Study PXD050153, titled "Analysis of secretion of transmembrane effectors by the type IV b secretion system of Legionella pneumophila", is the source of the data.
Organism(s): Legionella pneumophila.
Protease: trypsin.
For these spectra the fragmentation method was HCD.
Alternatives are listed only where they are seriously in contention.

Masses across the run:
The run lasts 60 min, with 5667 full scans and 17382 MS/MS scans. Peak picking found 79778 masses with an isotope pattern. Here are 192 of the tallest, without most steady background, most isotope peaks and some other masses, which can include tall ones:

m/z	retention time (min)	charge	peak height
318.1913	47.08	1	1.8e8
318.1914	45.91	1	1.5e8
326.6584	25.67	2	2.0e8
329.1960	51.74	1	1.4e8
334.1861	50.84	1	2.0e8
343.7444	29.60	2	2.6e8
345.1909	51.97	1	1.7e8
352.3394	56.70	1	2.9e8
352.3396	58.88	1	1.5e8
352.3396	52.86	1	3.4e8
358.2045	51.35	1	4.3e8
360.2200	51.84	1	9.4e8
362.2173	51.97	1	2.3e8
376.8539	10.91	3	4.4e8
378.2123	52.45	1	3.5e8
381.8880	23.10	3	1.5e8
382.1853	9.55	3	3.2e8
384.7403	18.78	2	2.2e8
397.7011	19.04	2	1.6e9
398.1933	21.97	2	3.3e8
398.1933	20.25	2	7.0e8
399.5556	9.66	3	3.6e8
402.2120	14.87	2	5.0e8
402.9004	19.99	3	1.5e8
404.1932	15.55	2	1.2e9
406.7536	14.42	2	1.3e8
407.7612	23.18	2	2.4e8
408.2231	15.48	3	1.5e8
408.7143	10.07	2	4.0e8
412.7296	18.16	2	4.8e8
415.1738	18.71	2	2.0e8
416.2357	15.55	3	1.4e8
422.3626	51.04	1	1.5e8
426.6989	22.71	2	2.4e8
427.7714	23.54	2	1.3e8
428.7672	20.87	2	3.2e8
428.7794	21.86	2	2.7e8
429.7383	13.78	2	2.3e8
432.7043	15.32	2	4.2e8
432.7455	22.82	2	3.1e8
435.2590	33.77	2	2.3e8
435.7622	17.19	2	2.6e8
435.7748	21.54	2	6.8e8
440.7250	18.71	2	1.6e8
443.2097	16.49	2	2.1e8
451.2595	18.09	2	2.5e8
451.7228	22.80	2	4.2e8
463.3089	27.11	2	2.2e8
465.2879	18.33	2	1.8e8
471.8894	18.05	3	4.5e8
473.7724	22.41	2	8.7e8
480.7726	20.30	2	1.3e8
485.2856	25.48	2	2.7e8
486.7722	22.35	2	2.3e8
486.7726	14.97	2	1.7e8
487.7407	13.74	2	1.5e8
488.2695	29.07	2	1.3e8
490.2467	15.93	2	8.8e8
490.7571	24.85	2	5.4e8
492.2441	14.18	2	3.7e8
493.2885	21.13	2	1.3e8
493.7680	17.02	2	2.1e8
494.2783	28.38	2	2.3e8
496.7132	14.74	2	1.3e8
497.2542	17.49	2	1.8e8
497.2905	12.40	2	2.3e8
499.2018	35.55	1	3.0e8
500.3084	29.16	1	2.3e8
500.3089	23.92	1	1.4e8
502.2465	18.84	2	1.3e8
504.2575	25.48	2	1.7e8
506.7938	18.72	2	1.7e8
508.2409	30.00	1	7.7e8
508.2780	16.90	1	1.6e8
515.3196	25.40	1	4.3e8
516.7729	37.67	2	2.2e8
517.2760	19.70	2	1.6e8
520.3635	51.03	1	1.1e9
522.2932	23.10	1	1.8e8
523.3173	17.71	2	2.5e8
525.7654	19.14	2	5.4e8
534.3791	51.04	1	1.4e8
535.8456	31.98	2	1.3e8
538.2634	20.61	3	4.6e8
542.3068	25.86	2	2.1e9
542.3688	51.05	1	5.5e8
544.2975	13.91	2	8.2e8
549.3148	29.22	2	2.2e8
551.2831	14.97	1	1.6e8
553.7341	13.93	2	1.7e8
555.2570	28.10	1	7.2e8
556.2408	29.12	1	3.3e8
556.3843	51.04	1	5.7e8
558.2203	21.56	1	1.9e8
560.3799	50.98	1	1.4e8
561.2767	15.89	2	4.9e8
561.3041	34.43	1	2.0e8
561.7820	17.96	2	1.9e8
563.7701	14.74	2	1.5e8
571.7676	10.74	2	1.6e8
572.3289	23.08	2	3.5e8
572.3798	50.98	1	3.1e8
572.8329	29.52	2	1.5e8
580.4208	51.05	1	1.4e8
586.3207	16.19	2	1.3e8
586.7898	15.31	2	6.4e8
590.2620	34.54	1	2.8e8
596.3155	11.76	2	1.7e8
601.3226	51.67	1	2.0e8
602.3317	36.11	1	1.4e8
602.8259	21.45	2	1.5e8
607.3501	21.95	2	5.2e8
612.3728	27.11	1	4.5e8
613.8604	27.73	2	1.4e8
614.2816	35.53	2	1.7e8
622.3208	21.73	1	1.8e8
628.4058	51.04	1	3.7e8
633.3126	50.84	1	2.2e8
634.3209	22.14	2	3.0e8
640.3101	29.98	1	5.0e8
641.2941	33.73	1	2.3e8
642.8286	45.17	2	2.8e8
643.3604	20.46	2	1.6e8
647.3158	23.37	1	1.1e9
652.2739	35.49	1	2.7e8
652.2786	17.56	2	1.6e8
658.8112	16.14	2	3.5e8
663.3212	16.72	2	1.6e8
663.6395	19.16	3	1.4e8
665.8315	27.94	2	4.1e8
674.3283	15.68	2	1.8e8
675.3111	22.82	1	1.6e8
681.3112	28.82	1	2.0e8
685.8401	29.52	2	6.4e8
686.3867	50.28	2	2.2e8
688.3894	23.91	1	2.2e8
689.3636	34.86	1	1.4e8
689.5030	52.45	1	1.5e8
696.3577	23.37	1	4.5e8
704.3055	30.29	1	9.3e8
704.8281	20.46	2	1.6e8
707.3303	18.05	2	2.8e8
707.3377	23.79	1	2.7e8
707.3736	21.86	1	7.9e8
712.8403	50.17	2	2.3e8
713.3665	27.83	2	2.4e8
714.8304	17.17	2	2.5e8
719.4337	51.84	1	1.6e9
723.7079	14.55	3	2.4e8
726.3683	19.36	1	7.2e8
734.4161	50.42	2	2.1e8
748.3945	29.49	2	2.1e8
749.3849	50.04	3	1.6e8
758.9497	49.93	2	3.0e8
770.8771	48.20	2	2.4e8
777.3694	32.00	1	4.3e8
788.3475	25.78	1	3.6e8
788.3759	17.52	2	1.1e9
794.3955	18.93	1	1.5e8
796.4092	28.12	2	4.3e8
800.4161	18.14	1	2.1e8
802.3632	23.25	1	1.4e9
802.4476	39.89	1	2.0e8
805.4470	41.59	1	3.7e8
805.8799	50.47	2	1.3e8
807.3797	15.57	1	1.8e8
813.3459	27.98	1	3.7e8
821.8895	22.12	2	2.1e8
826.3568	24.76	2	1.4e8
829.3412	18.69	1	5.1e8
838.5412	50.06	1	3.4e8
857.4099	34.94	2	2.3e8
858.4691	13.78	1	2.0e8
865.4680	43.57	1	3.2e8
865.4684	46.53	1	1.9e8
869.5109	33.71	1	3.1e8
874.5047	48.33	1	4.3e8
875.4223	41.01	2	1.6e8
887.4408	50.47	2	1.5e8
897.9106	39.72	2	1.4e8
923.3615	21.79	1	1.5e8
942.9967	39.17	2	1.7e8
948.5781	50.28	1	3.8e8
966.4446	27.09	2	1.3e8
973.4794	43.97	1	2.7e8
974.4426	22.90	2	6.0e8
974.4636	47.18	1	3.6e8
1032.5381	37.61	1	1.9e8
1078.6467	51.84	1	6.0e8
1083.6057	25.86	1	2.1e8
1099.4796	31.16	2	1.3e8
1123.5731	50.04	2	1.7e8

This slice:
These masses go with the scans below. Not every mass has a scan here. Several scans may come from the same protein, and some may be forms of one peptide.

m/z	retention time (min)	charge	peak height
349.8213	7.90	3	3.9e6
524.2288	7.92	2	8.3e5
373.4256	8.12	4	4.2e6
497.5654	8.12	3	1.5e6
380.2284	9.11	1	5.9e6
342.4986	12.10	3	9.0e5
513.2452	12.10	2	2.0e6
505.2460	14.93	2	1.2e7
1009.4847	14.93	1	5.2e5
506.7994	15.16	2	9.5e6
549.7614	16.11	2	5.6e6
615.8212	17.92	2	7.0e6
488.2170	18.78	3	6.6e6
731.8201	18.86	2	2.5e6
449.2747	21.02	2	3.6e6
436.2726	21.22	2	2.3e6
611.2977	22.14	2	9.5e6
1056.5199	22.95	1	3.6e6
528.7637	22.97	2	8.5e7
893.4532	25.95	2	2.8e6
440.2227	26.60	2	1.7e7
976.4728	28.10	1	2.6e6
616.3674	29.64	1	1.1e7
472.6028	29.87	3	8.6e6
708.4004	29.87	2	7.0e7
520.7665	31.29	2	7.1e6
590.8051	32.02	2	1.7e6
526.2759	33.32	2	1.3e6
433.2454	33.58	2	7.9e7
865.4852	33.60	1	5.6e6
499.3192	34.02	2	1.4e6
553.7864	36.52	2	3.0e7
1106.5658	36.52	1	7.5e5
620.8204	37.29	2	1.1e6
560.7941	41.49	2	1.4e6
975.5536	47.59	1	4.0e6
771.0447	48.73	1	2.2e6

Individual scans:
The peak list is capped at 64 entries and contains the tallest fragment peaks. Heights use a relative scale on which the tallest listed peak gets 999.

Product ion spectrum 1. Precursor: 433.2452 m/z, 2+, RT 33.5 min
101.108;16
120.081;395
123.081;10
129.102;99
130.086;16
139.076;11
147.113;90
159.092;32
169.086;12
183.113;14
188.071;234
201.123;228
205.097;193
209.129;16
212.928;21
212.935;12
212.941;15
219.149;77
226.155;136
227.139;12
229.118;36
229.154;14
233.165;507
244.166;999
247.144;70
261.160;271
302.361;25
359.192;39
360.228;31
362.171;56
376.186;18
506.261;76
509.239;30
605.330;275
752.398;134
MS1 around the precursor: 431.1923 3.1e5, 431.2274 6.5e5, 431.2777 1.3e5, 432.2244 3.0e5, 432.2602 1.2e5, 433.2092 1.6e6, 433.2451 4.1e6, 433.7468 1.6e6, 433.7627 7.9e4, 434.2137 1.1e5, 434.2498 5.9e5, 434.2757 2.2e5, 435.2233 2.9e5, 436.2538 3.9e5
ID: LFVFDPK
Certainty: 99%
Protein: Enhanced entry protein EnhA (C3928_04245, A0A0C9NYS4)
Marked peaks: 101.108 immonium K; 120.081 immonium F; 129.102 y1-H2O; 130.086 y1-NH3; 147.113 y1; 219.149 internal FV-CO; 226.155 y2-H2O; 227.139 y2-NH3; 233.165 a2; 244.166 y2; 247.144 internal FV; 261.160 b2; 359.192 y3; 360.228 b3; 362.171 internal VFD; 506.261 y4; 509.239 internal FVFD; 605.330 y5; 752.398 y6

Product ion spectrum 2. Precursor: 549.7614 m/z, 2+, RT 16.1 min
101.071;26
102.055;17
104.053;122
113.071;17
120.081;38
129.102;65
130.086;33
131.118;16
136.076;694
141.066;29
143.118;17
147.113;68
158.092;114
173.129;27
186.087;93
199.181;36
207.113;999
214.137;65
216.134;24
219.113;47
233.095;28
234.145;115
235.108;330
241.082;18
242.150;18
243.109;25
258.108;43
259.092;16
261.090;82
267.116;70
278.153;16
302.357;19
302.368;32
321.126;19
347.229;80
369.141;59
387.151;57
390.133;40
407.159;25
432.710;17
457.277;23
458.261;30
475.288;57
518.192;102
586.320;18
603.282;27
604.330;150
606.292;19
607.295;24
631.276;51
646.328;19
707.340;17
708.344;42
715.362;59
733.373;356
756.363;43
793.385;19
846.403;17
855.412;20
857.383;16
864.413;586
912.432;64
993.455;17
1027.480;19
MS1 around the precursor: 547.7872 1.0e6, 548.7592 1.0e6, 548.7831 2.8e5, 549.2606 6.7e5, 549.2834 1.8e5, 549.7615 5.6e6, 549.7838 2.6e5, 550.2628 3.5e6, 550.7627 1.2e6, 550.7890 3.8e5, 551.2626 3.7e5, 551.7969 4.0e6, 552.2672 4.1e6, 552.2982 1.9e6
ID: AYMEEQISK
Certainty: 99%
Protein: Lpg2327 family Dot/Icm T4SS effector (JBJ86_05630, A0AAN5PIP4)
Marked peaks: 101.071 immonium Q; 102.055 immonium E; 104.053 immonium M; 129.102 y1-H2O; 130.086 y1-NH3; 136.076 immonium Y; 147.113 y1; 207.113 a2; 216.134 y2-H2O; 233.095 internal ME-CO; 234.145 y2; 235.108 b2; 241.082 internal EE-H2O; 242.150 internal QI; 258.108 internal EQ; 259.092 internal EE; 261.090 internal ME; 347.229 y3; 369.141 internal EEQ-H2O; 387.151 internal EEQ; 390.133 internal MEE; 432.710 y7^2; 457.277 y4-H2O; 458.261 y4-NH3; 475.288 y4; 518.192 internal MEEQ; 586.320 y5-H2O; 604.330 y5; 715.362 y6-H2O; 733.373 y6; 846.403 y7-H2O; 864.413 y7; 1027.480 y8

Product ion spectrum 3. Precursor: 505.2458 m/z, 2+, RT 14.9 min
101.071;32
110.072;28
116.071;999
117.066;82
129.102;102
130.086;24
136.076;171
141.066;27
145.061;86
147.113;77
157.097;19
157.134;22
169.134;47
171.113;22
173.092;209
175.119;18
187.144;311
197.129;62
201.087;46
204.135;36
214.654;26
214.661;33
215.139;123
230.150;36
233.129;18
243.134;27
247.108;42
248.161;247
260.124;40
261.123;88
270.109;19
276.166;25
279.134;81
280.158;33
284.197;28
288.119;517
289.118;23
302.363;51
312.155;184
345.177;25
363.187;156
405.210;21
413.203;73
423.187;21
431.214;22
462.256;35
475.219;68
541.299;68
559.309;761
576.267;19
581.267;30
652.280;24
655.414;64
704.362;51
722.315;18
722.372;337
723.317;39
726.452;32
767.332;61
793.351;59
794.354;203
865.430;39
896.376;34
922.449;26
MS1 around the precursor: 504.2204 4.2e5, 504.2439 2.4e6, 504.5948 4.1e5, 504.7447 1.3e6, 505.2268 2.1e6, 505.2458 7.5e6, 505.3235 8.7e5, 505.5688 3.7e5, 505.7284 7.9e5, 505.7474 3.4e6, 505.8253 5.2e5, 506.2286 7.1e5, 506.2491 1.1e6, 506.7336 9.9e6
ID: SGE[+14.0157]YPVDTK
Certainty: 90%
Protein: Enhanced entry protein EnhA (C3928_04245, A0A0C9NYS4)
Marked peaks: 117.066 a2; 129.102 y1-H2O; 130.086 y1-NH3; 136.076 immonium Y; 145.061 b2; 147.113 y1; 169.134 internal PV-CO; 173.092 internal GE[+14.0157]-CO; 197.129 internal PV; 201.087 internal GE[+14.0157]; 230.150 y2-H2O; 233.129 internal YP-CO; 248.161 y2; 260.124 a3; 261.123 internal YP; 270.109 b3-H2O; 280.158 y5^2; 288.119 b3; 312.155 internal PVD; 345.177 y3-H2O; 363.187 y3; 413.203 internal PVDT; 462.256 y4; 475.219 internal YPVD; 541.299 y5-H2O; 559.309 y5; 704.362 y6-H2O; 722.372 y6; 865.430 y7; 922.449 y8

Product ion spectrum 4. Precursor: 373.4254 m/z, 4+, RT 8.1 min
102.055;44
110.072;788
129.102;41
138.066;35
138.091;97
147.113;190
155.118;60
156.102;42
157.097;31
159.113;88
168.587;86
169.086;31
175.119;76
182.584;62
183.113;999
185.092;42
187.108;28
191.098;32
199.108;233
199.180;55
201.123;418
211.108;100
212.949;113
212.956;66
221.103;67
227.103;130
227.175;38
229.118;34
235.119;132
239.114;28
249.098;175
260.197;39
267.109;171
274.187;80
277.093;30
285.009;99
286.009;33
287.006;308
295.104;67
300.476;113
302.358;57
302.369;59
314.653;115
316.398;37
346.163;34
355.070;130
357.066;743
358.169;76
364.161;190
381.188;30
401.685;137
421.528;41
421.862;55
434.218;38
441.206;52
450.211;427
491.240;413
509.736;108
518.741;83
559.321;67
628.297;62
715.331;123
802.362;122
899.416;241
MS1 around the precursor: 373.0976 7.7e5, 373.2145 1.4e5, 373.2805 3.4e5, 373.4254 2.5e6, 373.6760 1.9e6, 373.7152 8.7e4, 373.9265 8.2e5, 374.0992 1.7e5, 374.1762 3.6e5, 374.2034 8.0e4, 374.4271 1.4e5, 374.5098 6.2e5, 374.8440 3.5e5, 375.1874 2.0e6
ID: EVPEHPSSHGC[+57.0215]VR
Certainty: 99%
Protein: Enhanced entry protein EnhA (C3928_04245, A0A0C9NYS4)
Marked peaks: 102.055 a1; 110.072 immonium H; 157.097 internal PS-CO; 175.119 y1; 185.092 internal PS; 199.108 internal PE-CO; 201.123 a2; 211.108 b2-H2O; 227.103 internal PE; 229.118 b2; 235.119 internal HP; 239.114 y6^3; 249.098 internal EH-H2O; 267.109 internal EH; 274.187 y2; 300.476 y8^3; 314.653 y5^2; 316.398 y11^4; 346.163 y9^3; 358.169 y6^2; 364.161 internal PEH; 401.685 y7^2; 421.528 y11^3; 421.862 y11^3+i; 434.218 y3; 441.206 y8-H2O^2; 450.211 y8^2; 491.240 y4; 509.736 y9-H2O^2; 518.741 y9^2; 628.297 y5; 715.331 y6; 802.362 y7; 899.416 y8

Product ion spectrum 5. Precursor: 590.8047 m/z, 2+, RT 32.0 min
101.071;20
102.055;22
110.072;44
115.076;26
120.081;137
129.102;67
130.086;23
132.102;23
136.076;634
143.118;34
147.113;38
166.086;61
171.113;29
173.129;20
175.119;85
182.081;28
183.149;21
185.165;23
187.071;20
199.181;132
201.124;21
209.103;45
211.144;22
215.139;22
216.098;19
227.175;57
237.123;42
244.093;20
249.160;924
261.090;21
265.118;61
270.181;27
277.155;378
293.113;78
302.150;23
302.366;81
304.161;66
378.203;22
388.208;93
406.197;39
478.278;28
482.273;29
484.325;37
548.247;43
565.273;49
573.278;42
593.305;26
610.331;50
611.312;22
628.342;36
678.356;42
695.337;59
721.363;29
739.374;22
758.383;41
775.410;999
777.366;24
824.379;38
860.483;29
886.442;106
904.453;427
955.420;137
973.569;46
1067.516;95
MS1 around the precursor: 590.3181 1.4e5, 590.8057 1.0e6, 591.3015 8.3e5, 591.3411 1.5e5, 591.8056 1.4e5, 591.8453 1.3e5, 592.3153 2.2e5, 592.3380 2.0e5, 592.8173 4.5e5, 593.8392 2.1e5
ID: LYEPLRDQF
Certainty: 99%
Protein: Lpg2327 family Dot/Icm T4SS effector (JBJ86_05630, A0AAN5PIP4)
Marked peaks: 101.071 immonium Q; 102.055 immonium E; 120.081 immonium F; 136.076 immonium Y; 166.086 y1; 183.149 internal PL-CO; 211.144 internal PL; 216.098 internal DQ-CO; 244.093 internal DQ; 249.160 a2; 265.118 internal YE-CO; 277.155 b2; 293.113 internal YE; 378.203 a3; 388.208 y6^2; 406.197 b3; 482.273 internal PLRD; 548.247 y4-NH3; 565.273 y4; 610.331 internal PLRDQ; 678.356 y5; 758.383 y6-NH3; 775.410 y6; 886.442 y7-H2O; 904.453 y7; 1067.516 y8

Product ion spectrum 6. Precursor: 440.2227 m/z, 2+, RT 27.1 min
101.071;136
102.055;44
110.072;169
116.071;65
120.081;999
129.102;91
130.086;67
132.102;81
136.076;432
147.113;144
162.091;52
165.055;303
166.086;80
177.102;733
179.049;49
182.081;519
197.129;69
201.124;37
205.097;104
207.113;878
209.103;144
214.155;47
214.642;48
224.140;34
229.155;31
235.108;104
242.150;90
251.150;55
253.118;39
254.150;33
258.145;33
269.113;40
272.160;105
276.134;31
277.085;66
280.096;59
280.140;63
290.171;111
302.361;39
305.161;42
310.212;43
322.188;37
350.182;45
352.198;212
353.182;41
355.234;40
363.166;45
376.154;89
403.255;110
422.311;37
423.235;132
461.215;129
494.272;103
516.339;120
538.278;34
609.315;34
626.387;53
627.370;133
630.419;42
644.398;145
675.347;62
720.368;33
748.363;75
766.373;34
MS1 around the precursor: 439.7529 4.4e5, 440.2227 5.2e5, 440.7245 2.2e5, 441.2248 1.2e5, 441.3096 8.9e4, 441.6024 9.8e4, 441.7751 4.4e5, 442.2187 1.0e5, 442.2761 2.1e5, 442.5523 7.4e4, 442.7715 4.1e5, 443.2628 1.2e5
ID: GFTIHAAY
Certainty: 50%
Competing matches: other, probability 50%
Protein: Enhanced entry protein EnhA (C3928_04245, A0A0C9NYS4), if the peptide is right
Marked peaks: 110.072 immonium H; 120.081 immonium F; 136.076 immonium Y; 177.102 a2; 182.081 y1; 205.097 b2; 209.103 internal HA; 235.108 y2-H2O; 251.150 internal IH; 253.118 y2; 280.140 internal HAA; 305.161 b6-H2O^2; 322.188 internal IHA; 352.198 internal TIH; 423.235 internal TIHA; 461.215 y4; 538.278 b5-H2O; 609.315 b6-H2O; 675.347 y6

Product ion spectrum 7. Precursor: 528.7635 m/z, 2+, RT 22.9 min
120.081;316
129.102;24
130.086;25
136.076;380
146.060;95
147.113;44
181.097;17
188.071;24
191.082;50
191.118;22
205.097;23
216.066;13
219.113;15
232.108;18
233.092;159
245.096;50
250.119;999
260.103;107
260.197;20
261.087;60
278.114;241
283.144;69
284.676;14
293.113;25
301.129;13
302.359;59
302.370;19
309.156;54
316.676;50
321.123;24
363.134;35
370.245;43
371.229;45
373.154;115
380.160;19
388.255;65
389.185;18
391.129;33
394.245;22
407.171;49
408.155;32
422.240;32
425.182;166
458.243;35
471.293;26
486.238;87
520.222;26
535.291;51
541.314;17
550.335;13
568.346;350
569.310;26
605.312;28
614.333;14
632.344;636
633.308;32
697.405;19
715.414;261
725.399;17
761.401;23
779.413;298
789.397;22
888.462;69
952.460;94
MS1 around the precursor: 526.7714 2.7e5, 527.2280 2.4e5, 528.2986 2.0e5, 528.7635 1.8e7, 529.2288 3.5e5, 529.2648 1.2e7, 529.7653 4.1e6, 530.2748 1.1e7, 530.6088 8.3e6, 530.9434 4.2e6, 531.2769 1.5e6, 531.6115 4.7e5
ID: NYFPM[+15.9949]QIK
Certainty: 99%
Protein: Enhanced entry protein EnhA (C3928_04245, A0A0C9NYS4)
Marked peaks: 120.081 immonium F; 129.102 y1-H2O; 130.086 y1-NH3; 136.076 immonium Y; 147.113 y1; 245.096 internal PM[+15.9949]; 250.119 a2; 260.103 b2-H2O; 260.197 y2; 261.087 b2-NH3; 278.114 b2; 284.676 y5-CH4SO^2; 316.676 y5^2; 370.245 y3-H2O; 371.229 y3-NH3; 373.154 internal PM[+15.9949]Q; 388.255 y3; 389.185 internal M[+15.9949]QI; 407.171 b3-H2O; 408.155 b3-NH3; 425.182 b3; 471.293 y4-CH4SO; 486.238 internal PM[+15.9949]QI; 520.222 internal FPM[+15.9949]Q; 535.291 y4; 568.346 y5-CH4SO; 632.344 y5; 715.414 y6-CH4SO; 779.413 y6

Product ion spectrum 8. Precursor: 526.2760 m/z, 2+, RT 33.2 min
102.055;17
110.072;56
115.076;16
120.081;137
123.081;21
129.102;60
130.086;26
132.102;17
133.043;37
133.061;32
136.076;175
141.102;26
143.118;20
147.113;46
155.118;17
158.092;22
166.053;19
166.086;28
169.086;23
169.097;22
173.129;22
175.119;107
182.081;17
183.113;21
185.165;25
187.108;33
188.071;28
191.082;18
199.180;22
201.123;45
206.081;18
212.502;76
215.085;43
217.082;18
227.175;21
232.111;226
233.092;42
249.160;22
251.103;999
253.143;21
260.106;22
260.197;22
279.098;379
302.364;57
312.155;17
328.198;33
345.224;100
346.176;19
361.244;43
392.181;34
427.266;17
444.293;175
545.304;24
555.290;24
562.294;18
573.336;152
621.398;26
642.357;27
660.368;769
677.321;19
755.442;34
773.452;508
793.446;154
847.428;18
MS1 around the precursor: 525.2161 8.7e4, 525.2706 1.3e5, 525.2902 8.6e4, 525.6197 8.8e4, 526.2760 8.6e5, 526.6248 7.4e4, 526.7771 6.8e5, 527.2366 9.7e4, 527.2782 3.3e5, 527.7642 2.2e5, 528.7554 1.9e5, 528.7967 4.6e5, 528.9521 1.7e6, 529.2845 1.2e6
ID: DYLSEVGIR
Certainty: 99%
Protein: TIGR01777 family protein (JBK99_06135, A0AAN5Q259)
Marked peaks: 102.055 immonium E; 136.076 immonium Y; 158.092 y1-NH3; 173.129 internal LS-CO; 175.119 y1; 183.113 internal LS-H2O; 201.123 internal LS; 217.082 internal SE; 251.103 a2; 279.098 b2; 328.198 y3-NH3; 345.224 y3; 392.181 b3; 427.266 y4-NH3; 444.293 y4; 573.336 y5; 642.357 y6-H2O; 660.368 y6; 755.442 y7-H2O; 773.452 y7

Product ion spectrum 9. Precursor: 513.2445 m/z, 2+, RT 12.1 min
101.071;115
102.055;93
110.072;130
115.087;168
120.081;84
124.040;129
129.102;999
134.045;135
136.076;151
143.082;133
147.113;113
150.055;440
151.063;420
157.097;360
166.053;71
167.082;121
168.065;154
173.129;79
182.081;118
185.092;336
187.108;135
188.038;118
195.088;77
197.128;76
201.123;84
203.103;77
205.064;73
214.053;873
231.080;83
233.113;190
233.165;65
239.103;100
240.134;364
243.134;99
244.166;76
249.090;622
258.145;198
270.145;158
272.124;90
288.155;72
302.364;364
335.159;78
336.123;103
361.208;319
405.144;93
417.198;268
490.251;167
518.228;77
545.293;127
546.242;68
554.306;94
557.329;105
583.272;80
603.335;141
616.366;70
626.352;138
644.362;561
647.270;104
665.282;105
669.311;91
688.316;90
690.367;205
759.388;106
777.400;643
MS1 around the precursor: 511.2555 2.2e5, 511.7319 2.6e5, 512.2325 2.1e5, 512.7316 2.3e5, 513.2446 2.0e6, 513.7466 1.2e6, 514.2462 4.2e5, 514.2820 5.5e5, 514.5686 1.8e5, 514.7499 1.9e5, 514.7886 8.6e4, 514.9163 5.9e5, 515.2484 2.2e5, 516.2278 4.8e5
ID: TM[+15.9949]SSLEKVN[+0.9840]
Certainty: 99%
Protein: Enhanced entry protein EnhA (C3928_04245, A0A0C9NYS4)
Marked peaks: 102.055 immonium E; 134.045 y1; 185.092 b2-CH4SO; 231.080 b2-H2O; 233.113 y2; 249.090 b2; 270.145 internal SSL-H2O; 272.124 b3-CH4SO; 288.155 internal SSL; 336.123 b3; 361.208 y3; 405.144 b4-H2O; 417.198 internal SSLE; 490.251 y4; 518.228 b5-H2O; 603.335 y5; 647.270 b6-H2O; 665.282 b6; 690.367 y6; 759.388 y7-H2O; 777.400 y7

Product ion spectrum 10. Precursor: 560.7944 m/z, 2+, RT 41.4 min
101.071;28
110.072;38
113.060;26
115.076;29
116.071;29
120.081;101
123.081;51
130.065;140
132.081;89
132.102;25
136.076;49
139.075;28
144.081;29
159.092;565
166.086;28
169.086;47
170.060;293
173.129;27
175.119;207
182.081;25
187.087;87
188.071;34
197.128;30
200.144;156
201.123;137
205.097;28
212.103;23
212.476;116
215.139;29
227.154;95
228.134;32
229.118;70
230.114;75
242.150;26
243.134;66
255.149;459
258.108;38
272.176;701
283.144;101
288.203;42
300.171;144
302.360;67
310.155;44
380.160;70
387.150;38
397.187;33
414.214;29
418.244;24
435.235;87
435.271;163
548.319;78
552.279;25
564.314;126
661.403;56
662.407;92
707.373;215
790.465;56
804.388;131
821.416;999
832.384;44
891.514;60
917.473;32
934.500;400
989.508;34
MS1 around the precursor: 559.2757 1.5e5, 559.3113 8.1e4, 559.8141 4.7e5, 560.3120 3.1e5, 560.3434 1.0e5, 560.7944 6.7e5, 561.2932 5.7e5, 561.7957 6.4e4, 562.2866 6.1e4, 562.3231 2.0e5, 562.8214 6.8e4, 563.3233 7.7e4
ID: WLNE[+14.0157]EFLR
Certainty: 90%
Protein: Enhanced entry protein EnhA (C3928_04245, A0A0C9NYS4)
Marked peaks: 120.081 immonium F; 159.092 immonium W; 175.119 y1; 228.134 internal LN; 230.114 internal NE[+14.0157]-CO; 258.108 internal NE[+14.0157]; 272.176 a2; 288.203 y2; 300.171 b2; 387.150 internal NE[+14.0157]E; 397.187 b3-NH3; 414.214 b3; 418.244 y3-NH3; 435.271 y3; 552.279 precursor-NH3^2; 564.314 y4; 707.373 y5; 804.388 y6-NH3; 821.416 y6; 917.473 y7-NH3; 934.500 y7

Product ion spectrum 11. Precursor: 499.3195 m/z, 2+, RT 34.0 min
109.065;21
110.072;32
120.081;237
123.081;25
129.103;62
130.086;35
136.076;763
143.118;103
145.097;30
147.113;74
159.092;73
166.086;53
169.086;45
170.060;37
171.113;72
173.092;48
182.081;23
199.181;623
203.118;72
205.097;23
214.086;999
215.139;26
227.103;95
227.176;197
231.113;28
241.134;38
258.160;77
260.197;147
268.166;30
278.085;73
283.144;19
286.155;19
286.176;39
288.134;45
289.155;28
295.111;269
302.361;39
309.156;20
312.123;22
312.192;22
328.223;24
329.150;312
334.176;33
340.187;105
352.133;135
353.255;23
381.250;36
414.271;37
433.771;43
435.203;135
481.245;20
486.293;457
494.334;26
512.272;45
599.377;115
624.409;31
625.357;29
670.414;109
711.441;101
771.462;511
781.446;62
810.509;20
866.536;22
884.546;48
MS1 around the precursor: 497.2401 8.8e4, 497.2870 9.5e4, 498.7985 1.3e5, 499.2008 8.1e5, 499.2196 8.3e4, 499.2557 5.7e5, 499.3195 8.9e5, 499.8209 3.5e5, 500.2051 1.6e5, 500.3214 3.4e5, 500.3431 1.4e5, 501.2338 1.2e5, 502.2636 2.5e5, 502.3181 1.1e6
ID: LLTALPEIK
Certainty: 99%
Protein: Saccharopine dehydrogenase family protein (JBJ86_01915, A0A2S6F8L1)
Marked peaks: 129.103 y1-H2O; 130.086 y1-NH3; 147.113 y1; 199.181 a2; 227.176 b2; 260.197 y2; 268.166 internal LTA-H2O; 286.176 internal LTA; 328.223 b3; 340.187 internal LPE; 381.250 b4-H2O; 433.771 y8-H2O^2; 486.293 y4; 494.334 b5-H2O; 599.377 y5; 670.414 y6; 771.462 y7; 866.536 y8-H2O; 884.546 y8

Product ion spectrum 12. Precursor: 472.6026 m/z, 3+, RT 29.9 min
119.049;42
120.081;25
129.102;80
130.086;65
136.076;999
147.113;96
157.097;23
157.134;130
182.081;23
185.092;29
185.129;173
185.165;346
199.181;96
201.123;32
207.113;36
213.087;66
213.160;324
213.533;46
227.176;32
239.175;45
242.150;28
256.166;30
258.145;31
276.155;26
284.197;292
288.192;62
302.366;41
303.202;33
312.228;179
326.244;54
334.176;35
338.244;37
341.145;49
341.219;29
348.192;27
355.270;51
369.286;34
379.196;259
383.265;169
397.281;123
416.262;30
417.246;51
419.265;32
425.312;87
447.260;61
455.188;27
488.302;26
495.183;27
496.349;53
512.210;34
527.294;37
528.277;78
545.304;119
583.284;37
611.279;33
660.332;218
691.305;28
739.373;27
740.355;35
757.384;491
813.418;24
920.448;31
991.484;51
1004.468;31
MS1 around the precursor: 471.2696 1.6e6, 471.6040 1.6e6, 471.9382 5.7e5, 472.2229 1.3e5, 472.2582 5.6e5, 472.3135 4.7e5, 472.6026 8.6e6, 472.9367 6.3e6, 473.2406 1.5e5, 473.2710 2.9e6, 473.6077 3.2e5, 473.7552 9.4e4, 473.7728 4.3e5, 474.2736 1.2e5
ID: VIVLAYPDQNGVK
Certainty: 99%
Protein: Enhanced entry protein EnhA (C3928_04245, A0A0C9NYS4)
Marked peaks: 129.102 y1-H2O; 130.086 y1-NH3; 136.076 immonium Y; 147.113 y1; 157.097 internal GV; 157.134 internal LA-CO; 185.092 internal PD-CO; 185.129 internal LA; 185.165 a2; 213.087 internal PD; 213.160 b2; 284.197 internal VLA; 303.202 y3; 312.228 b3; 326.244 internal IVL; 341.145 internal PDQ; 348.192 internal LAY; 379.196 y7^2; 397.281 internal IVLA; 417.246 y4; 425.312 b4; 447.260 internal VLAY; 455.188 internal PDQN; 496.349 b5; 512.210 internal PDQNG; 528.277 y5-NH3; 545.304 y5; 611.279 internal PDQNGV; 660.332 y6; 739.373 y7-H2O; 740.355 y7-NH3; 757.384 y7; 920.448 y8; 991.484 y9

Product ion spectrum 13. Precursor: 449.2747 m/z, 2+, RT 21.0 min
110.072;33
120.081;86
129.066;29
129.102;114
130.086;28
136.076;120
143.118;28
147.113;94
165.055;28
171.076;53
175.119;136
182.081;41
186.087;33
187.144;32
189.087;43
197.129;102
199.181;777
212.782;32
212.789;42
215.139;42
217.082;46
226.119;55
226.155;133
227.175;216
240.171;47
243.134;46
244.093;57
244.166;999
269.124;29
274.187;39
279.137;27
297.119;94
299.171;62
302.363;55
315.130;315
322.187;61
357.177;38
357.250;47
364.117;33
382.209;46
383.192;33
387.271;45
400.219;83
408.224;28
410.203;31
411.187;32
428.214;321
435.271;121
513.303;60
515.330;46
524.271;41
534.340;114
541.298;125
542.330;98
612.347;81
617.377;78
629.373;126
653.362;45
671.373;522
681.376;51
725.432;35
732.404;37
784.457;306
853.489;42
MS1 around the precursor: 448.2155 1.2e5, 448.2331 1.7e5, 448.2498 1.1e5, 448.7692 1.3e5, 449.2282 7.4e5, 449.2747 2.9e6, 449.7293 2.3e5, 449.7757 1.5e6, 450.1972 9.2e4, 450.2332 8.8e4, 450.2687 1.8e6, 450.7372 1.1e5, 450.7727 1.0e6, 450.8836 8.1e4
ID: ILENAIPK
Certainty: 99%
Protein: Saccharopine dehydrogenase family protein (JBJ86_01915, A0A2S6F8L1)
Marked peaks: 129.102 y1-H2O; 130.086 y1-NH3; 147.113 y1; 186.087 internal NA; 199.181 a2; 215.139 internal LE-CO; 226.155 y2-H2O; 227.175 b2; 243.134 internal LE; 244.093 internal EN; 244.166 y2; 297.119 internal ENA-H2O; 299.171 internal NAI; 315.130 internal ENA; 357.177 internal LEN; 357.250 y3; 428.214 internal LENA; 513.303 a5; 524.271 b5-NH3; 541.298 b5; 542.330 y5; 653.362 y6-H2O; 671.373 y6; 784.457 y7

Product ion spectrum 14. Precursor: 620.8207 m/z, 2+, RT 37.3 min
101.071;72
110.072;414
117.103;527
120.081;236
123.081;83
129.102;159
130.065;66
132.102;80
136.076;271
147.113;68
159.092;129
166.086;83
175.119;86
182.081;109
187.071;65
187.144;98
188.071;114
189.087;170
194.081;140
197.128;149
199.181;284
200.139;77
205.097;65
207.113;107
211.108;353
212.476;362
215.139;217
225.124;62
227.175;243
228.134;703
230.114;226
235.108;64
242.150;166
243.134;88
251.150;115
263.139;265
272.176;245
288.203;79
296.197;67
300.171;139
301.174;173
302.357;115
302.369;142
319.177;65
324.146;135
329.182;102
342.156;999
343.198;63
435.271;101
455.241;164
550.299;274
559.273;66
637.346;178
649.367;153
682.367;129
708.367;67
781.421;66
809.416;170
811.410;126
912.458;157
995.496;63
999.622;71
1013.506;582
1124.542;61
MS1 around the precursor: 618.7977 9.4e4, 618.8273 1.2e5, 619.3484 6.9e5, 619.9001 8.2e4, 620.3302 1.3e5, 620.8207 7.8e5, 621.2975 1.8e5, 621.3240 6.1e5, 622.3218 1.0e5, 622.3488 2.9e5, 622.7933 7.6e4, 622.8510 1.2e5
ID: VQTTENLLHW
Certainty: 99%
Protein: TIGR01777 family protein (JBK99_06135, A0AAN5Q259)
Marked peaks: 101.071 immonium Q; 110.072 immonium H; 159.092 immonium W; 200.139 a2; 205.097 y1; 211.108 b2-NH3; 228.134 b2; 324.146 y2-H2O; 329.182 b3; 342.156 y2; 455.241 y3; 559.273 b5; 682.367 y5; 811.410 y6; 912.458 y7; 995.496 y8-H2O; 1013.506 y8; 1124.542 y9-NH3

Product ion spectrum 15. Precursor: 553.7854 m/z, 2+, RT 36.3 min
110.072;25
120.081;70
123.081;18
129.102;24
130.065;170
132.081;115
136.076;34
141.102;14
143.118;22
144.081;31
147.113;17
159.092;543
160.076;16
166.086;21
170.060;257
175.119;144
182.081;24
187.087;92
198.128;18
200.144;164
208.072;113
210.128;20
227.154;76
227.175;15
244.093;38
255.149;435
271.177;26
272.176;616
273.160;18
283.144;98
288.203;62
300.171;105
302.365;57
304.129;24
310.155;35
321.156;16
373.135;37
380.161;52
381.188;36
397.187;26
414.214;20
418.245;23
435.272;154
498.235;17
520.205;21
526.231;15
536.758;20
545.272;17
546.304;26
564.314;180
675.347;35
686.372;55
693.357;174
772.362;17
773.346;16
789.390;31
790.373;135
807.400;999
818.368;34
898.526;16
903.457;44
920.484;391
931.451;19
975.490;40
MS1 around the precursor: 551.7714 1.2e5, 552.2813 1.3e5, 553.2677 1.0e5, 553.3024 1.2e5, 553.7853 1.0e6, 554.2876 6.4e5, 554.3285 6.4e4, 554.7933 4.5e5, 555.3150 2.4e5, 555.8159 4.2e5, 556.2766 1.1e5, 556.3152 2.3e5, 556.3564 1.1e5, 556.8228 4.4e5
Relative to scan 10, this peptide measures about 14.02 Da lighter. Recurring here: that scan's b2, b3, y1, y2, y3 and y4. Moved by the same mass: that scan's y5 to 693.357, y6 to 807.400, y7 to 920.484.
ID: WLNEEFLR
Certainty: 99%
Protein: Enhanced entry protein EnhA (C3928_04245, A0A0C9NYS4)
Marked peaks: 120.081 immonium F; 159.092 immonium W; 175.119 y1; 244.093 internal NE; 271.177 y2-NH3; 272.176 a2; 288.203 y2; 300.171 b2; 373.135 internal NEE; 397.187 b3-NH3; 414.214 b3; 418.245 y3-NH3; 435.272 y3; 520.205 internal NEEF; 526.231 b4-NH3; 545.272 precursor-NH3^2; 546.304 y4-H2O; 564.314 y4; 675.347 y5-H2O; 693.357 y5; 789.390 y6-H2O; 790.373 y6-NH3; 807.400 y6; 903.457 y7-NH3; 920.484 y7

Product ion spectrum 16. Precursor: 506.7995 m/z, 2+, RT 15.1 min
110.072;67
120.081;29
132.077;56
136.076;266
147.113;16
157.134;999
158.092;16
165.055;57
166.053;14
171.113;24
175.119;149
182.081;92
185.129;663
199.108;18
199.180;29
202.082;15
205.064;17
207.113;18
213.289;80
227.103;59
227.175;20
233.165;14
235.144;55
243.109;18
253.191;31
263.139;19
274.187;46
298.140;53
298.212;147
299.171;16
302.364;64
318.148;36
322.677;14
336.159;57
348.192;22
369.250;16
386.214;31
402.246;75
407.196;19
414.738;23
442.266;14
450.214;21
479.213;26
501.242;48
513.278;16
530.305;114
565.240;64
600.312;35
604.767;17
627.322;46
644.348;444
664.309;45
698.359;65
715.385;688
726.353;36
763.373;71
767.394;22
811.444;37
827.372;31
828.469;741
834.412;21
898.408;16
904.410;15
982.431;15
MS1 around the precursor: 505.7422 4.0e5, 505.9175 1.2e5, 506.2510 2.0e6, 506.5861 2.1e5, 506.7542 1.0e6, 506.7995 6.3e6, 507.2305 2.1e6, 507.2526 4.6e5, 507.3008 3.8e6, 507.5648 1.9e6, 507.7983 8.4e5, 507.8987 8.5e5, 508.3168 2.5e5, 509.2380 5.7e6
ID: AILANQQVR
Certainty: 99%
Protein: Lipopolysaccharide export system ATP-binding protein LptB (lptB, A0A2S6F1Q8)
Marked peaks: 157.134 a2; 158.092 y1-NH3; 175.119 y1; 185.129 b2; 199.180 internal IL-CO; 227.175 internal IL; 243.109 internal NQ; 274.187 y2; 298.212 b3; 299.171 internal LAN; 322.677 y5^2; 369.250 b4; 402.246 y3; 414.738 y7^2; 513.278 y4-NH3; 530.305 y4; 627.322 y5-NH3; 644.348 y5; 698.359 y6-NH3; 715.385 y6; 811.444 y7-NH3; 828.469 y7

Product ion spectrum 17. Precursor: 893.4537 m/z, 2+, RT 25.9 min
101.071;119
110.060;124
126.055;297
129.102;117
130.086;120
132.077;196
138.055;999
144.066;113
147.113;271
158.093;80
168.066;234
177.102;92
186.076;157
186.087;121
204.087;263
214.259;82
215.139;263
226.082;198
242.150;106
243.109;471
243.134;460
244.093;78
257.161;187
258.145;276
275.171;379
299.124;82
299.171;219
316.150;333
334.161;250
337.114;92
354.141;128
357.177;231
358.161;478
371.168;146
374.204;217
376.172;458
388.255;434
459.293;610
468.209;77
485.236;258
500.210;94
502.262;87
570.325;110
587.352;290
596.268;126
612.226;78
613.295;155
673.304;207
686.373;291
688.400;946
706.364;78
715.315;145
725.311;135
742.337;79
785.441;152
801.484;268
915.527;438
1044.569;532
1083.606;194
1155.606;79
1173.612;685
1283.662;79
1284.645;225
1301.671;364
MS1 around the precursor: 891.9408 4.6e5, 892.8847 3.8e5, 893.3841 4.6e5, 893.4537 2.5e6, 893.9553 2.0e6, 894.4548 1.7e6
ID: LENQQEENITQALQK
Certainty: 99%
Protein: Lpg2327 family Dot/Icm T4SS effector (JBJ86_05630, A0AAN5PIP4)
Marked peaks: 101.071 immonium Q; 129.102 y1-H2O; 130.086 y1-NH3; 147.113 y1; 215.139 a2; 226.082 internal EN-H2O; 242.150 internal LQ; 243.109 internal NQ; 243.134 b2; 244.093 internal EN; 257.161 y2-H2O; 258.145 y2-NH3; 275.171 y2; 357.177 b3; 371.168 internal NQQ; 388.255 y3; 459.293 y4; 468.209 b4-NH3; 485.236 b4; 500.210 internal ENQQ; 570.325 y5-NH3; 587.352 y5; 596.268 b5-NH3; 613.295 b5; 688.400 y6; 706.364 y12-H2O^2; 725.311 b6-NH3; 742.337 b6; 801.484 y7; 915.527 y8; 1044.569 y9; 1155.606 y10-H2O; 1173.612 y10; 1283.662 y11-H2O; 1284.645 y11-NH3; 1301.671 y11

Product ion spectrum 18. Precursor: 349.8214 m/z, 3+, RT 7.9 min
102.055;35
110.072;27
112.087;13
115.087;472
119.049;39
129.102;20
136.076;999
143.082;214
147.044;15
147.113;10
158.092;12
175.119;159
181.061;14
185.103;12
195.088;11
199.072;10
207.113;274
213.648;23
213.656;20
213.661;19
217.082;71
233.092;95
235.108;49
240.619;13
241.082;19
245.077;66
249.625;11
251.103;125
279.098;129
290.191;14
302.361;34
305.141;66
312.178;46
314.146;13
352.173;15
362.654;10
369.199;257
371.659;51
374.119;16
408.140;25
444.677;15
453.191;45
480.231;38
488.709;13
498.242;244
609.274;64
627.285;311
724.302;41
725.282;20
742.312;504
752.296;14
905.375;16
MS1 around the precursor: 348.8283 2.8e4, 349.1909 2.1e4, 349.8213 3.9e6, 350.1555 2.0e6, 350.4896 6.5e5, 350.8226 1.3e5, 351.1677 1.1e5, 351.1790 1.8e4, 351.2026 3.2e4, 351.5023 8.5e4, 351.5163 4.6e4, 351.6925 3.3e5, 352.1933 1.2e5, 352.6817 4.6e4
ID: AAYDEEGHR
Certainty: 99%
Protein: Enhanced entry protein EnhA (C3928_04245, A0A0C9NYS4)
Marked peaks: 102.055 immonium E; 110.072 immonium H; 112.087 immonium R-NH3; 115.087 a2; 136.076 immonium Y; 143.082 b2; 158.092 y1-NH3; 175.119 y1; 185.103 y3^2; 195.088 internal GH; 207.113 internal AY-CO; 217.082 internal DE-CO; 235.108 internal AY; 240.619 y4-H2O^2; 245.077 internal DE; 249.625 y4^2; 251.103 internal YD-CO; 279.098 internal YD; 305.141 y5-H2O^2; 312.178 y2; 314.146 y5^2; 352.173 y3-NH3; 362.654 y6-H2O^2; 369.199 y3; 371.659 y6^2; 374.119 internal DEE; 408.140 internal YDE; 444.677 y7-NH3^2; 453.191 y7^2; 480.231 y4-H2O; 488.709 y8^2; 498.242 y4; 609.274 y5-H2O; 627.285 y5; 724.302 y6-H2O; 725.282 y6-NH3; 742.312 y6; 905.375 y7

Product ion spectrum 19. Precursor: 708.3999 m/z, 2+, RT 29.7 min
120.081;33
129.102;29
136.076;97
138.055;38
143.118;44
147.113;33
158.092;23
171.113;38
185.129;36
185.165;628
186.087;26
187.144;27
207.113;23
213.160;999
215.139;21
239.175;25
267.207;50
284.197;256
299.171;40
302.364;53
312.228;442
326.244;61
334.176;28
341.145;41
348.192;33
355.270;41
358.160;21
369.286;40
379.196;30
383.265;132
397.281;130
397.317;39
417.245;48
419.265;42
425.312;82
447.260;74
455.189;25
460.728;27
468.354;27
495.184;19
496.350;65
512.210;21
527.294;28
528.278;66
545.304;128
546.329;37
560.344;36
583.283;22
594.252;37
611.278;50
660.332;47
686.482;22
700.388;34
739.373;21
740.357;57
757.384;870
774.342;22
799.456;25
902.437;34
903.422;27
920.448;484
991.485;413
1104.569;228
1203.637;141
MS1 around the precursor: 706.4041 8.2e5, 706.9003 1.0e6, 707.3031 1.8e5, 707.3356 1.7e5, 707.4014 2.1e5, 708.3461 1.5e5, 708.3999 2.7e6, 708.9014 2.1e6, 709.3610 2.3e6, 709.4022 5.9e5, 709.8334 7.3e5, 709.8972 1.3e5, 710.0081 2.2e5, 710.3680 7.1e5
The same neutral mass as scan 12, at another charge and at about the same time. Shared peaks include that scan's y1, y4, y5, y6, y7, y7^2, y8 and y9.
ID: VIVLAYPDQNGVK
Certainty: 99%
Protein: Enhanced entry protein EnhA (C3928_04245, A0A0C9NYS4)
Marked peaks: 129.102 y1-H2O; 136.076 immonium Y; 147.113 y1; 185.129 internal LA; 185.165 a2; 213.160 b2; 284.197 internal VLA; 312.228 b3; 326.244 internal IVL; 341.145 internal PDQ; 348.192 internal LAY; 379.196 y7^2; 397.281 internal IVLA; 397.317 a4; 417.245 y4; 425.312 b4; 447.260 internal VLAY; 455.189 internal PDQN; 460.728 y8^2; 468.354 a5; 496.350 b5; 512.210 internal PDQNG; 528.278 y5-NH3; 545.304 y5; 611.278 internal PDQNGV; 660.332 y6; 739.373 y7-H2O; 740.357 y7-NH3; 757.384 y7; 902.437 y8-H2O; 903.422 y8-NH3; 920.448 y8; 991.485 y9; 1104.569 y10; 1203.637 y11

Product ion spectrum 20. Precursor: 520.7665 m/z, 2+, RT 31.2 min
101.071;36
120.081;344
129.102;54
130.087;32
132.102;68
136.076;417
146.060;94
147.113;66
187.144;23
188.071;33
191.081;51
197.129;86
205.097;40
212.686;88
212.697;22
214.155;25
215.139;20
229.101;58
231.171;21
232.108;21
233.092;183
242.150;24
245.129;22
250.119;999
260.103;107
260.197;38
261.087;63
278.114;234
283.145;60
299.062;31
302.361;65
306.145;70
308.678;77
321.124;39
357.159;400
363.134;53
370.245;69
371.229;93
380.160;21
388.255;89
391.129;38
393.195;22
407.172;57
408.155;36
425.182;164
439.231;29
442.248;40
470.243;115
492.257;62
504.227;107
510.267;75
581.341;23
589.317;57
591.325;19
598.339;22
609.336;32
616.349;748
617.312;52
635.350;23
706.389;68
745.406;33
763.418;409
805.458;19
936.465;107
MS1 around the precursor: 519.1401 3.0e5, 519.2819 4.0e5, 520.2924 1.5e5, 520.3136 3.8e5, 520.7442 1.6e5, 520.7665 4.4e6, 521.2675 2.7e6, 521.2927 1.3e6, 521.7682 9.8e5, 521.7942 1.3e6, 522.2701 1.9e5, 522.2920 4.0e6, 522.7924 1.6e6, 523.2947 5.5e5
Against scan 7, this peptide measures about 15.99 Da lighter. The peaks in common include scan 7's b2, b3, y1, y2 and y3. Moved by the same mass, divided by the ion's charge: that scan's y5 to 616.349, y5^2 to 308.678, y6 to 763.418.
ID: NYFPMQIK
Certainty: 98%
Protein: Enhanced entry protein EnhA (C3928_04245, A0A0C9NYS4)
Marked peaks: 101.071 immonium Q; 120.081 immonium F; 129.102 y1-H2O; 130.087 y1-NH3; 136.076 immonium Y; 147.113 y1; 214.155 internal QI-CO; 229.101 internal PM; 242.150 internal QI; 245.129 internal FP; 250.119 a2; 260.103 b2-H2O; 260.197 y2; 261.087 b2-NH3; 278.114 b2; 308.678 y5^2; 357.159 internal PMQ; 370.245 y3-H2O; 371.229 y3-NH3; 388.255 y3; 407.172 b3-H2O; 408.155 b3-NH3; 425.182 b3; 470.243 internal PMQI; 504.227 b4-H2O; 616.349 y5; 763.418 y6

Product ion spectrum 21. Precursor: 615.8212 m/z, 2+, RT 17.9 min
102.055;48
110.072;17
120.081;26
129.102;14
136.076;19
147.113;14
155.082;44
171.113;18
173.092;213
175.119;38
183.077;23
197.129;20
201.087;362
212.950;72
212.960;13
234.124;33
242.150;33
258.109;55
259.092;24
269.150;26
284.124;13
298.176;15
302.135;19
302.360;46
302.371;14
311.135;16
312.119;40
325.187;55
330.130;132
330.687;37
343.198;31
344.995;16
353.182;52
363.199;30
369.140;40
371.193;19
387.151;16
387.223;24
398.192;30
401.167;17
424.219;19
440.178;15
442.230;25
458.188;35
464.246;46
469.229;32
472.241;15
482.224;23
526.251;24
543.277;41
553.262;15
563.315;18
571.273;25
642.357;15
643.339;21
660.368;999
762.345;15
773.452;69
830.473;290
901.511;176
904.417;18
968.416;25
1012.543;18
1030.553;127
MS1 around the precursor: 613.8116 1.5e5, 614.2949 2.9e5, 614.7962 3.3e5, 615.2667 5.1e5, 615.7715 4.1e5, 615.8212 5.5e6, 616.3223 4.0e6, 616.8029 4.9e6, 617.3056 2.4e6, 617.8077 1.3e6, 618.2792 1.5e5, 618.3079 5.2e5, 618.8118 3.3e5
ID: AEEAGLPVTSTR
Certainty: 99%
Protein: TIGR01777 family protein (JBK99_06135, A0AAN5Q259)
Marked peaks: 102.055 immonium E; 171.113 internal GL; 173.092 a2; 175.119 y1; 183.077 b2-H2O; 197.129 internal PV; 201.087 b2; 242.150 internal AGL; 258.109 internal EAG; 259.092 internal EE; 298.176 internal PVT; 302.135 a3; 312.119 b3-H2O; 330.130 b3; 330.687 y6^2; 363.199 y3; 371.193 internal EAGL; 387.151 internal EEAG; 401.167 b4; 440.178 b5-H2O; 458.188 b5; 464.246 y4; 543.277 a6; 553.262 b6-H2O; 563.315 y5; 571.273 b6; 642.357 y6-H2O; 643.339 y6-NH3; 660.368 y6; 773.452 y7; 830.473 y8; 901.511 y9; 1012.543 y10-H2O; 1030.553 y10

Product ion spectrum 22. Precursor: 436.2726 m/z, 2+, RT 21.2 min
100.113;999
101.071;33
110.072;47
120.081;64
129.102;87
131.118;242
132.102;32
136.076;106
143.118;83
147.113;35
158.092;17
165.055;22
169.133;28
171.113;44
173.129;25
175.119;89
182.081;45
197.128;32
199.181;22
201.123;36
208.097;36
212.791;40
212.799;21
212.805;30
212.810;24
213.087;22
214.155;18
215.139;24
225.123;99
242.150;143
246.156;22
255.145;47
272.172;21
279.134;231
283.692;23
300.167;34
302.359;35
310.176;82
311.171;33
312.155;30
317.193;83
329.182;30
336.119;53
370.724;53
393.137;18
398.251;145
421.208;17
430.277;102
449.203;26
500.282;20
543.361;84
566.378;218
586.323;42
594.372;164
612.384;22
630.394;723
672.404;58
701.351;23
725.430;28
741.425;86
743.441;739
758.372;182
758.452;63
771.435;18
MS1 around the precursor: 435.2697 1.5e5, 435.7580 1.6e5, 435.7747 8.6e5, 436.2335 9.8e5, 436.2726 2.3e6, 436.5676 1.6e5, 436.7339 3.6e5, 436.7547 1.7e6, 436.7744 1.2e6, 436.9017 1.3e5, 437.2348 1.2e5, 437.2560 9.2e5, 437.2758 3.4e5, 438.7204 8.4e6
ID: LQSLIAAR
Certainty: 99%
Protein: Lpg2327 family Dot/Icm T4SS effector (JBJ86_05630, A0AAN5PIP4)
Marked peaks: 101.071 immonium Q; 158.092 y1-NH3; 175.119 y1; 214.155 a2; 225.123 b2-NH3; 242.150 b2; 246.156 y2; 300.167 y3-NH3; 311.171 b3-H2O; 312.155 b3-NH3; 317.193 y3; 329.182 b3; 370.724 y7-H2O^2; 430.277 y4; 543.361 y5; 612.384 y6-H2O; 630.394 y6; 741.425 y7-NH3; 758.452 y7

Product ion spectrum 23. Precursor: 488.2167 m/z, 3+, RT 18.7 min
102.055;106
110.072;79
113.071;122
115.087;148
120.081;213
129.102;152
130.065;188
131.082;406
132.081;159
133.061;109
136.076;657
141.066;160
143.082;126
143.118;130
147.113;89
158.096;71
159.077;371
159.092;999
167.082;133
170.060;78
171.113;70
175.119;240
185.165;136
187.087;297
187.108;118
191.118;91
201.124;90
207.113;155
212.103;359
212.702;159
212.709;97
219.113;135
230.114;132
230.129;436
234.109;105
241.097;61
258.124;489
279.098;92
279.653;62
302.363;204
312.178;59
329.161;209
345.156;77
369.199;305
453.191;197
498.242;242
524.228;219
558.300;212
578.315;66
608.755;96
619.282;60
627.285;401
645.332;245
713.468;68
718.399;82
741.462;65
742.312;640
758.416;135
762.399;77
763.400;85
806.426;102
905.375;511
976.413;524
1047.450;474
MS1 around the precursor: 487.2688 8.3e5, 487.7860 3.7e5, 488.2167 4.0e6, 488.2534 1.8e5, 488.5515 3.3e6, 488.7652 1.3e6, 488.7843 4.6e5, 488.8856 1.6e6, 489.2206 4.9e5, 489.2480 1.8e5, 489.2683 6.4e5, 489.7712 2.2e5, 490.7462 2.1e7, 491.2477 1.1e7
Compared with scan 18, the neutral mass is about 415.19 Da heavier. Recurring here: scan 18's y1, y2, y3, y4, y5, y6, y7 and y7^2.
ID: ASAWAAYDEEGHR
Certainty: 99%
Protein: Enhanced entry protein EnhA (C3928_04245, A0A0C9NYS4)
Marked peaks: 102.055 immonium E; 110.072 immonium H; 115.087 internal AA-CO; 131.082 a2; 136.076 immonium Y; 141.066 b2-H2O; 143.082 internal AA; 159.077 b2; 159.092 immonium W; 175.119 y1; 212.103 b3-H2O; 230.114 b3; 230.129 internal AW-CO; 258.124 internal AW; 279.098 internal YD; 312.178 y2; 329.161 internal AWA; 345.156 internal SAW; 369.199 y3; 453.191 y7^2; 498.242 y4; 524.228 y9^2; 608.755 y10-NH3^2; 627.285 y5; 742.312 y6; 905.375 y7; 976.413 y8; 1047.450 y9

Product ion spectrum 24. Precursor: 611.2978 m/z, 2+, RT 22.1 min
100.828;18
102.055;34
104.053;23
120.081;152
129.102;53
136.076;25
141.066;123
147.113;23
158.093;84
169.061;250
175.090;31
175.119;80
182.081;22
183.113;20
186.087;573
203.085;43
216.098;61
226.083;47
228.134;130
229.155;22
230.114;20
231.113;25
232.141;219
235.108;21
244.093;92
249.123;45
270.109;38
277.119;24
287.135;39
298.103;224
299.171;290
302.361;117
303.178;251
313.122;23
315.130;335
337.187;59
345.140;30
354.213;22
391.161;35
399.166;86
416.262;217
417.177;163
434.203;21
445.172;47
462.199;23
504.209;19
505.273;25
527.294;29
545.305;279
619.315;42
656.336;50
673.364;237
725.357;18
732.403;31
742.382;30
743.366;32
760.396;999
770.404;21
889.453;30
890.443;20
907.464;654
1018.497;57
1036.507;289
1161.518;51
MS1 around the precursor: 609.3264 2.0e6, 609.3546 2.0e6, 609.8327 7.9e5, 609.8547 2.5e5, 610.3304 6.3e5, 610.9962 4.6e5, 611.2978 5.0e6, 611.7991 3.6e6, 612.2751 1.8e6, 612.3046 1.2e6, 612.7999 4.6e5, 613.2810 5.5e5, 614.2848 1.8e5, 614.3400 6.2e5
ID: ANEFSQELAGR
Certainty: 99%
Protein: Lpg2327 family Dot/Icm T4SS effector (JBJ86_05630, A0AAN5PIP4)
Marked peaks: 102.055 immonium E; 120.081 immonium F; 158.093 a2; 169.061 b2-NH3; 175.119 y1; 186.087 b2; 216.098 internal SQ; 226.083 internal NE-H2O; 232.141 y2; 235.108 internal FS; 244.093 internal NE; 249.123 internal EF-CO; 277.119 internal EF; 287.135 a3; 298.103 b3-NH3; 303.178 y3; 315.130 b3; 337.187 y6^2; 345.140 internal SQE; 391.161 internal NEF; 416.262 y4; 434.203 a4; 445.172 b4-NH3; 462.199 b4; 527.294 y5-H2O; 545.305 y5; 656.336 y6-NH3; 673.364 y6; 742.382 y7-H2O; 743.366 y7-NH3; 760.396 y7; 889.453 y8-H2O; 890.443 y8-NH3; 907.464 y8; 1018.497 y9-H2O; 1036.507 y9

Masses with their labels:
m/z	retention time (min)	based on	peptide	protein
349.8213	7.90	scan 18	AAYDEEGHR	Enhanced entry protein EnhA (A0A0C9NYS4)
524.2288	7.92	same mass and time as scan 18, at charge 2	AAYDEEGHR	Enhanced entry protein EnhA (A0A0C9NYS4)
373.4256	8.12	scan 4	EVPEHPSSHGC[+57.0215]VR	Enhanced entry protein EnhA (A0A0C9NYS4)
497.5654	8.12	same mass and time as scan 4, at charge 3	EVPEHPSSHGC[+57.0215]VR	Enhanced entry protein EnhA (A0A0C9NYS4)
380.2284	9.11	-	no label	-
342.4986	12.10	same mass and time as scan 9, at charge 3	TM[+15.9949]SSLEKVN[+0.9840]	Enhanced entry protein EnhA (A0A0C9NYS4)
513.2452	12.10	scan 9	TM[+15.9949]SSLEKVN[+0.9840]	Enhanced entry protein EnhA (A0A0C9NYS4)
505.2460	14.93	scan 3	SGE[+14.0157]YPVDTK	Enhanced entry protein EnhA (A0A0C9NYS4)
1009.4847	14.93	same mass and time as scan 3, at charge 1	SGE[+14.0157]YPVDTK	Enhanced entry protein EnhA (A0A0C9NYS4)
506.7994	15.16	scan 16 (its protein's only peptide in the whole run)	AILANQQVR	lptB (rests on one peptide)
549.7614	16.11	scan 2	AYMEEQISK	Lpg2327 family Dot/Icm T4SS effector (A0AAN5PIP4)
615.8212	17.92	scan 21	AEEAGLPVTSTR	TIGR01777 family protein (A0AAN5Q259)
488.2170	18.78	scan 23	ASAWAAYDEEGHR	Enhanced entry protein EnhA (A0A0C9NYS4)
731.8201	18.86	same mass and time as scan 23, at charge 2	ASAWAAYDEEGHR	Enhanced entry protein EnhA (A0A0C9NYS4)
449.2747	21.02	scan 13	ILENAIPK	Saccharopine dehydrogenase family protein (A0A2S6F8L1)
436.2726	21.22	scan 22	LQSLIAAR	Lpg2327 family Dot/Icm T4SS effector (A0AAN5PIP4)
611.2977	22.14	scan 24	ANEFSQELAGR	Lpg2327 family Dot/Icm T4SS effector (A0AAN5PIP4)
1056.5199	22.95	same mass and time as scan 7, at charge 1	NYFPM[+15.9949]QIK	Enhanced entry protein EnhA (A0A0C9NYS4)
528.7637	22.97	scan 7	NYFPM[+15.9949]QIK	Enhanced entry protein EnhA (A0A0C9NYS4)
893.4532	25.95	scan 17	LENQQEENITQALQK	Lpg2327 family Dot/Icm T4SS effector (A0AAN5PIP4)
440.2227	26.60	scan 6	GFTIHAAY (uncertain)	Enhanced entry protein EnhA (A0A0C9NYS4), if the peptide is right
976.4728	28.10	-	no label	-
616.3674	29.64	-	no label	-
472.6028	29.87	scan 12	VIVLAYPDQNGVK	Enhanced entry protein EnhA (A0A0C9NYS4)
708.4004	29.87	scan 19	VIVLAYPDQNGVK	Enhanced entry protein EnhA (A0A0C9NYS4)
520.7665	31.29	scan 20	NYFPMQIK	Enhanced entry protein EnhA (A0A0C9NYS4)
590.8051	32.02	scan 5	LYEPLRDQF	Lpg2327 family Dot/Icm T4SS effector (A0AAN5PIP4)
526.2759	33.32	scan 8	DYLSEVGIR	TIGR01777 family protein (A0AAN5Q259)
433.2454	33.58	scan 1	LFVFDPK	Enhanced entry protein EnhA (A0A0C9NYS4)
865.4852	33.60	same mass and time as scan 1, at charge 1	LFVFDPK	Enhanced entry protein EnhA (A0A0C9NYS4)
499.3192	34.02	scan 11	LLTALPEIK	Saccharopine dehydrogenase family protein (A0A2S6F8L1)
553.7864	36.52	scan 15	WLNEEFLR	Enhanced entry protein EnhA (A0A0C9NYS4)
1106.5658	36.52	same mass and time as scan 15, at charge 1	WLNEEFLR	Enhanced entry protein EnhA (A0A0C9NYS4)
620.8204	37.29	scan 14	VQTTENLLHW	TIGR01777 family protein (A0AAN5Q259)
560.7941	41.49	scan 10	WLNE[+14.0157]EFLR	Enhanced entry protein EnhA (A0A0C9NYS4)
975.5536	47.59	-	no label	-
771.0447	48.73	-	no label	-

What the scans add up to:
- Scans 1, 3, 4, 7, 9, 10, 12, 15, 18, 19, 20 and 23: 9 peptides of Enhanced entry protein EnhA (C3928_04245, A0A0C9NYS4). These scans cover residues 48-55, 61-80, 120-128, 150-162, 170-177 and 182-203 of its 203 residues. Scan 6 may belong here too.
- Scans 2, 5, 17, 22 and 24: 5 peptides of Lpg2327 family Dot/Icm T4SS effector (JBJ86_05630, A0AAN5PIP4). These scans cover residues 19-27, 76-84, 147-161, 192-199 and 208-218 of its 297 residues.
- Scans 8, 14 and 21: 3 peptides of TIGR01777 family protein (JBK99_06135, A0AAN5Q259). These scans cover residues 89-98, 141-149 and 157-168 of its 308 residues.
- Scans 11 and 13: 2 peptides of Saccharopine dehydrogenase family protein (JBJ86_01915, A0A2S6F8L1). These scans cover residues 59-67 and 283-290 of its 378 residues.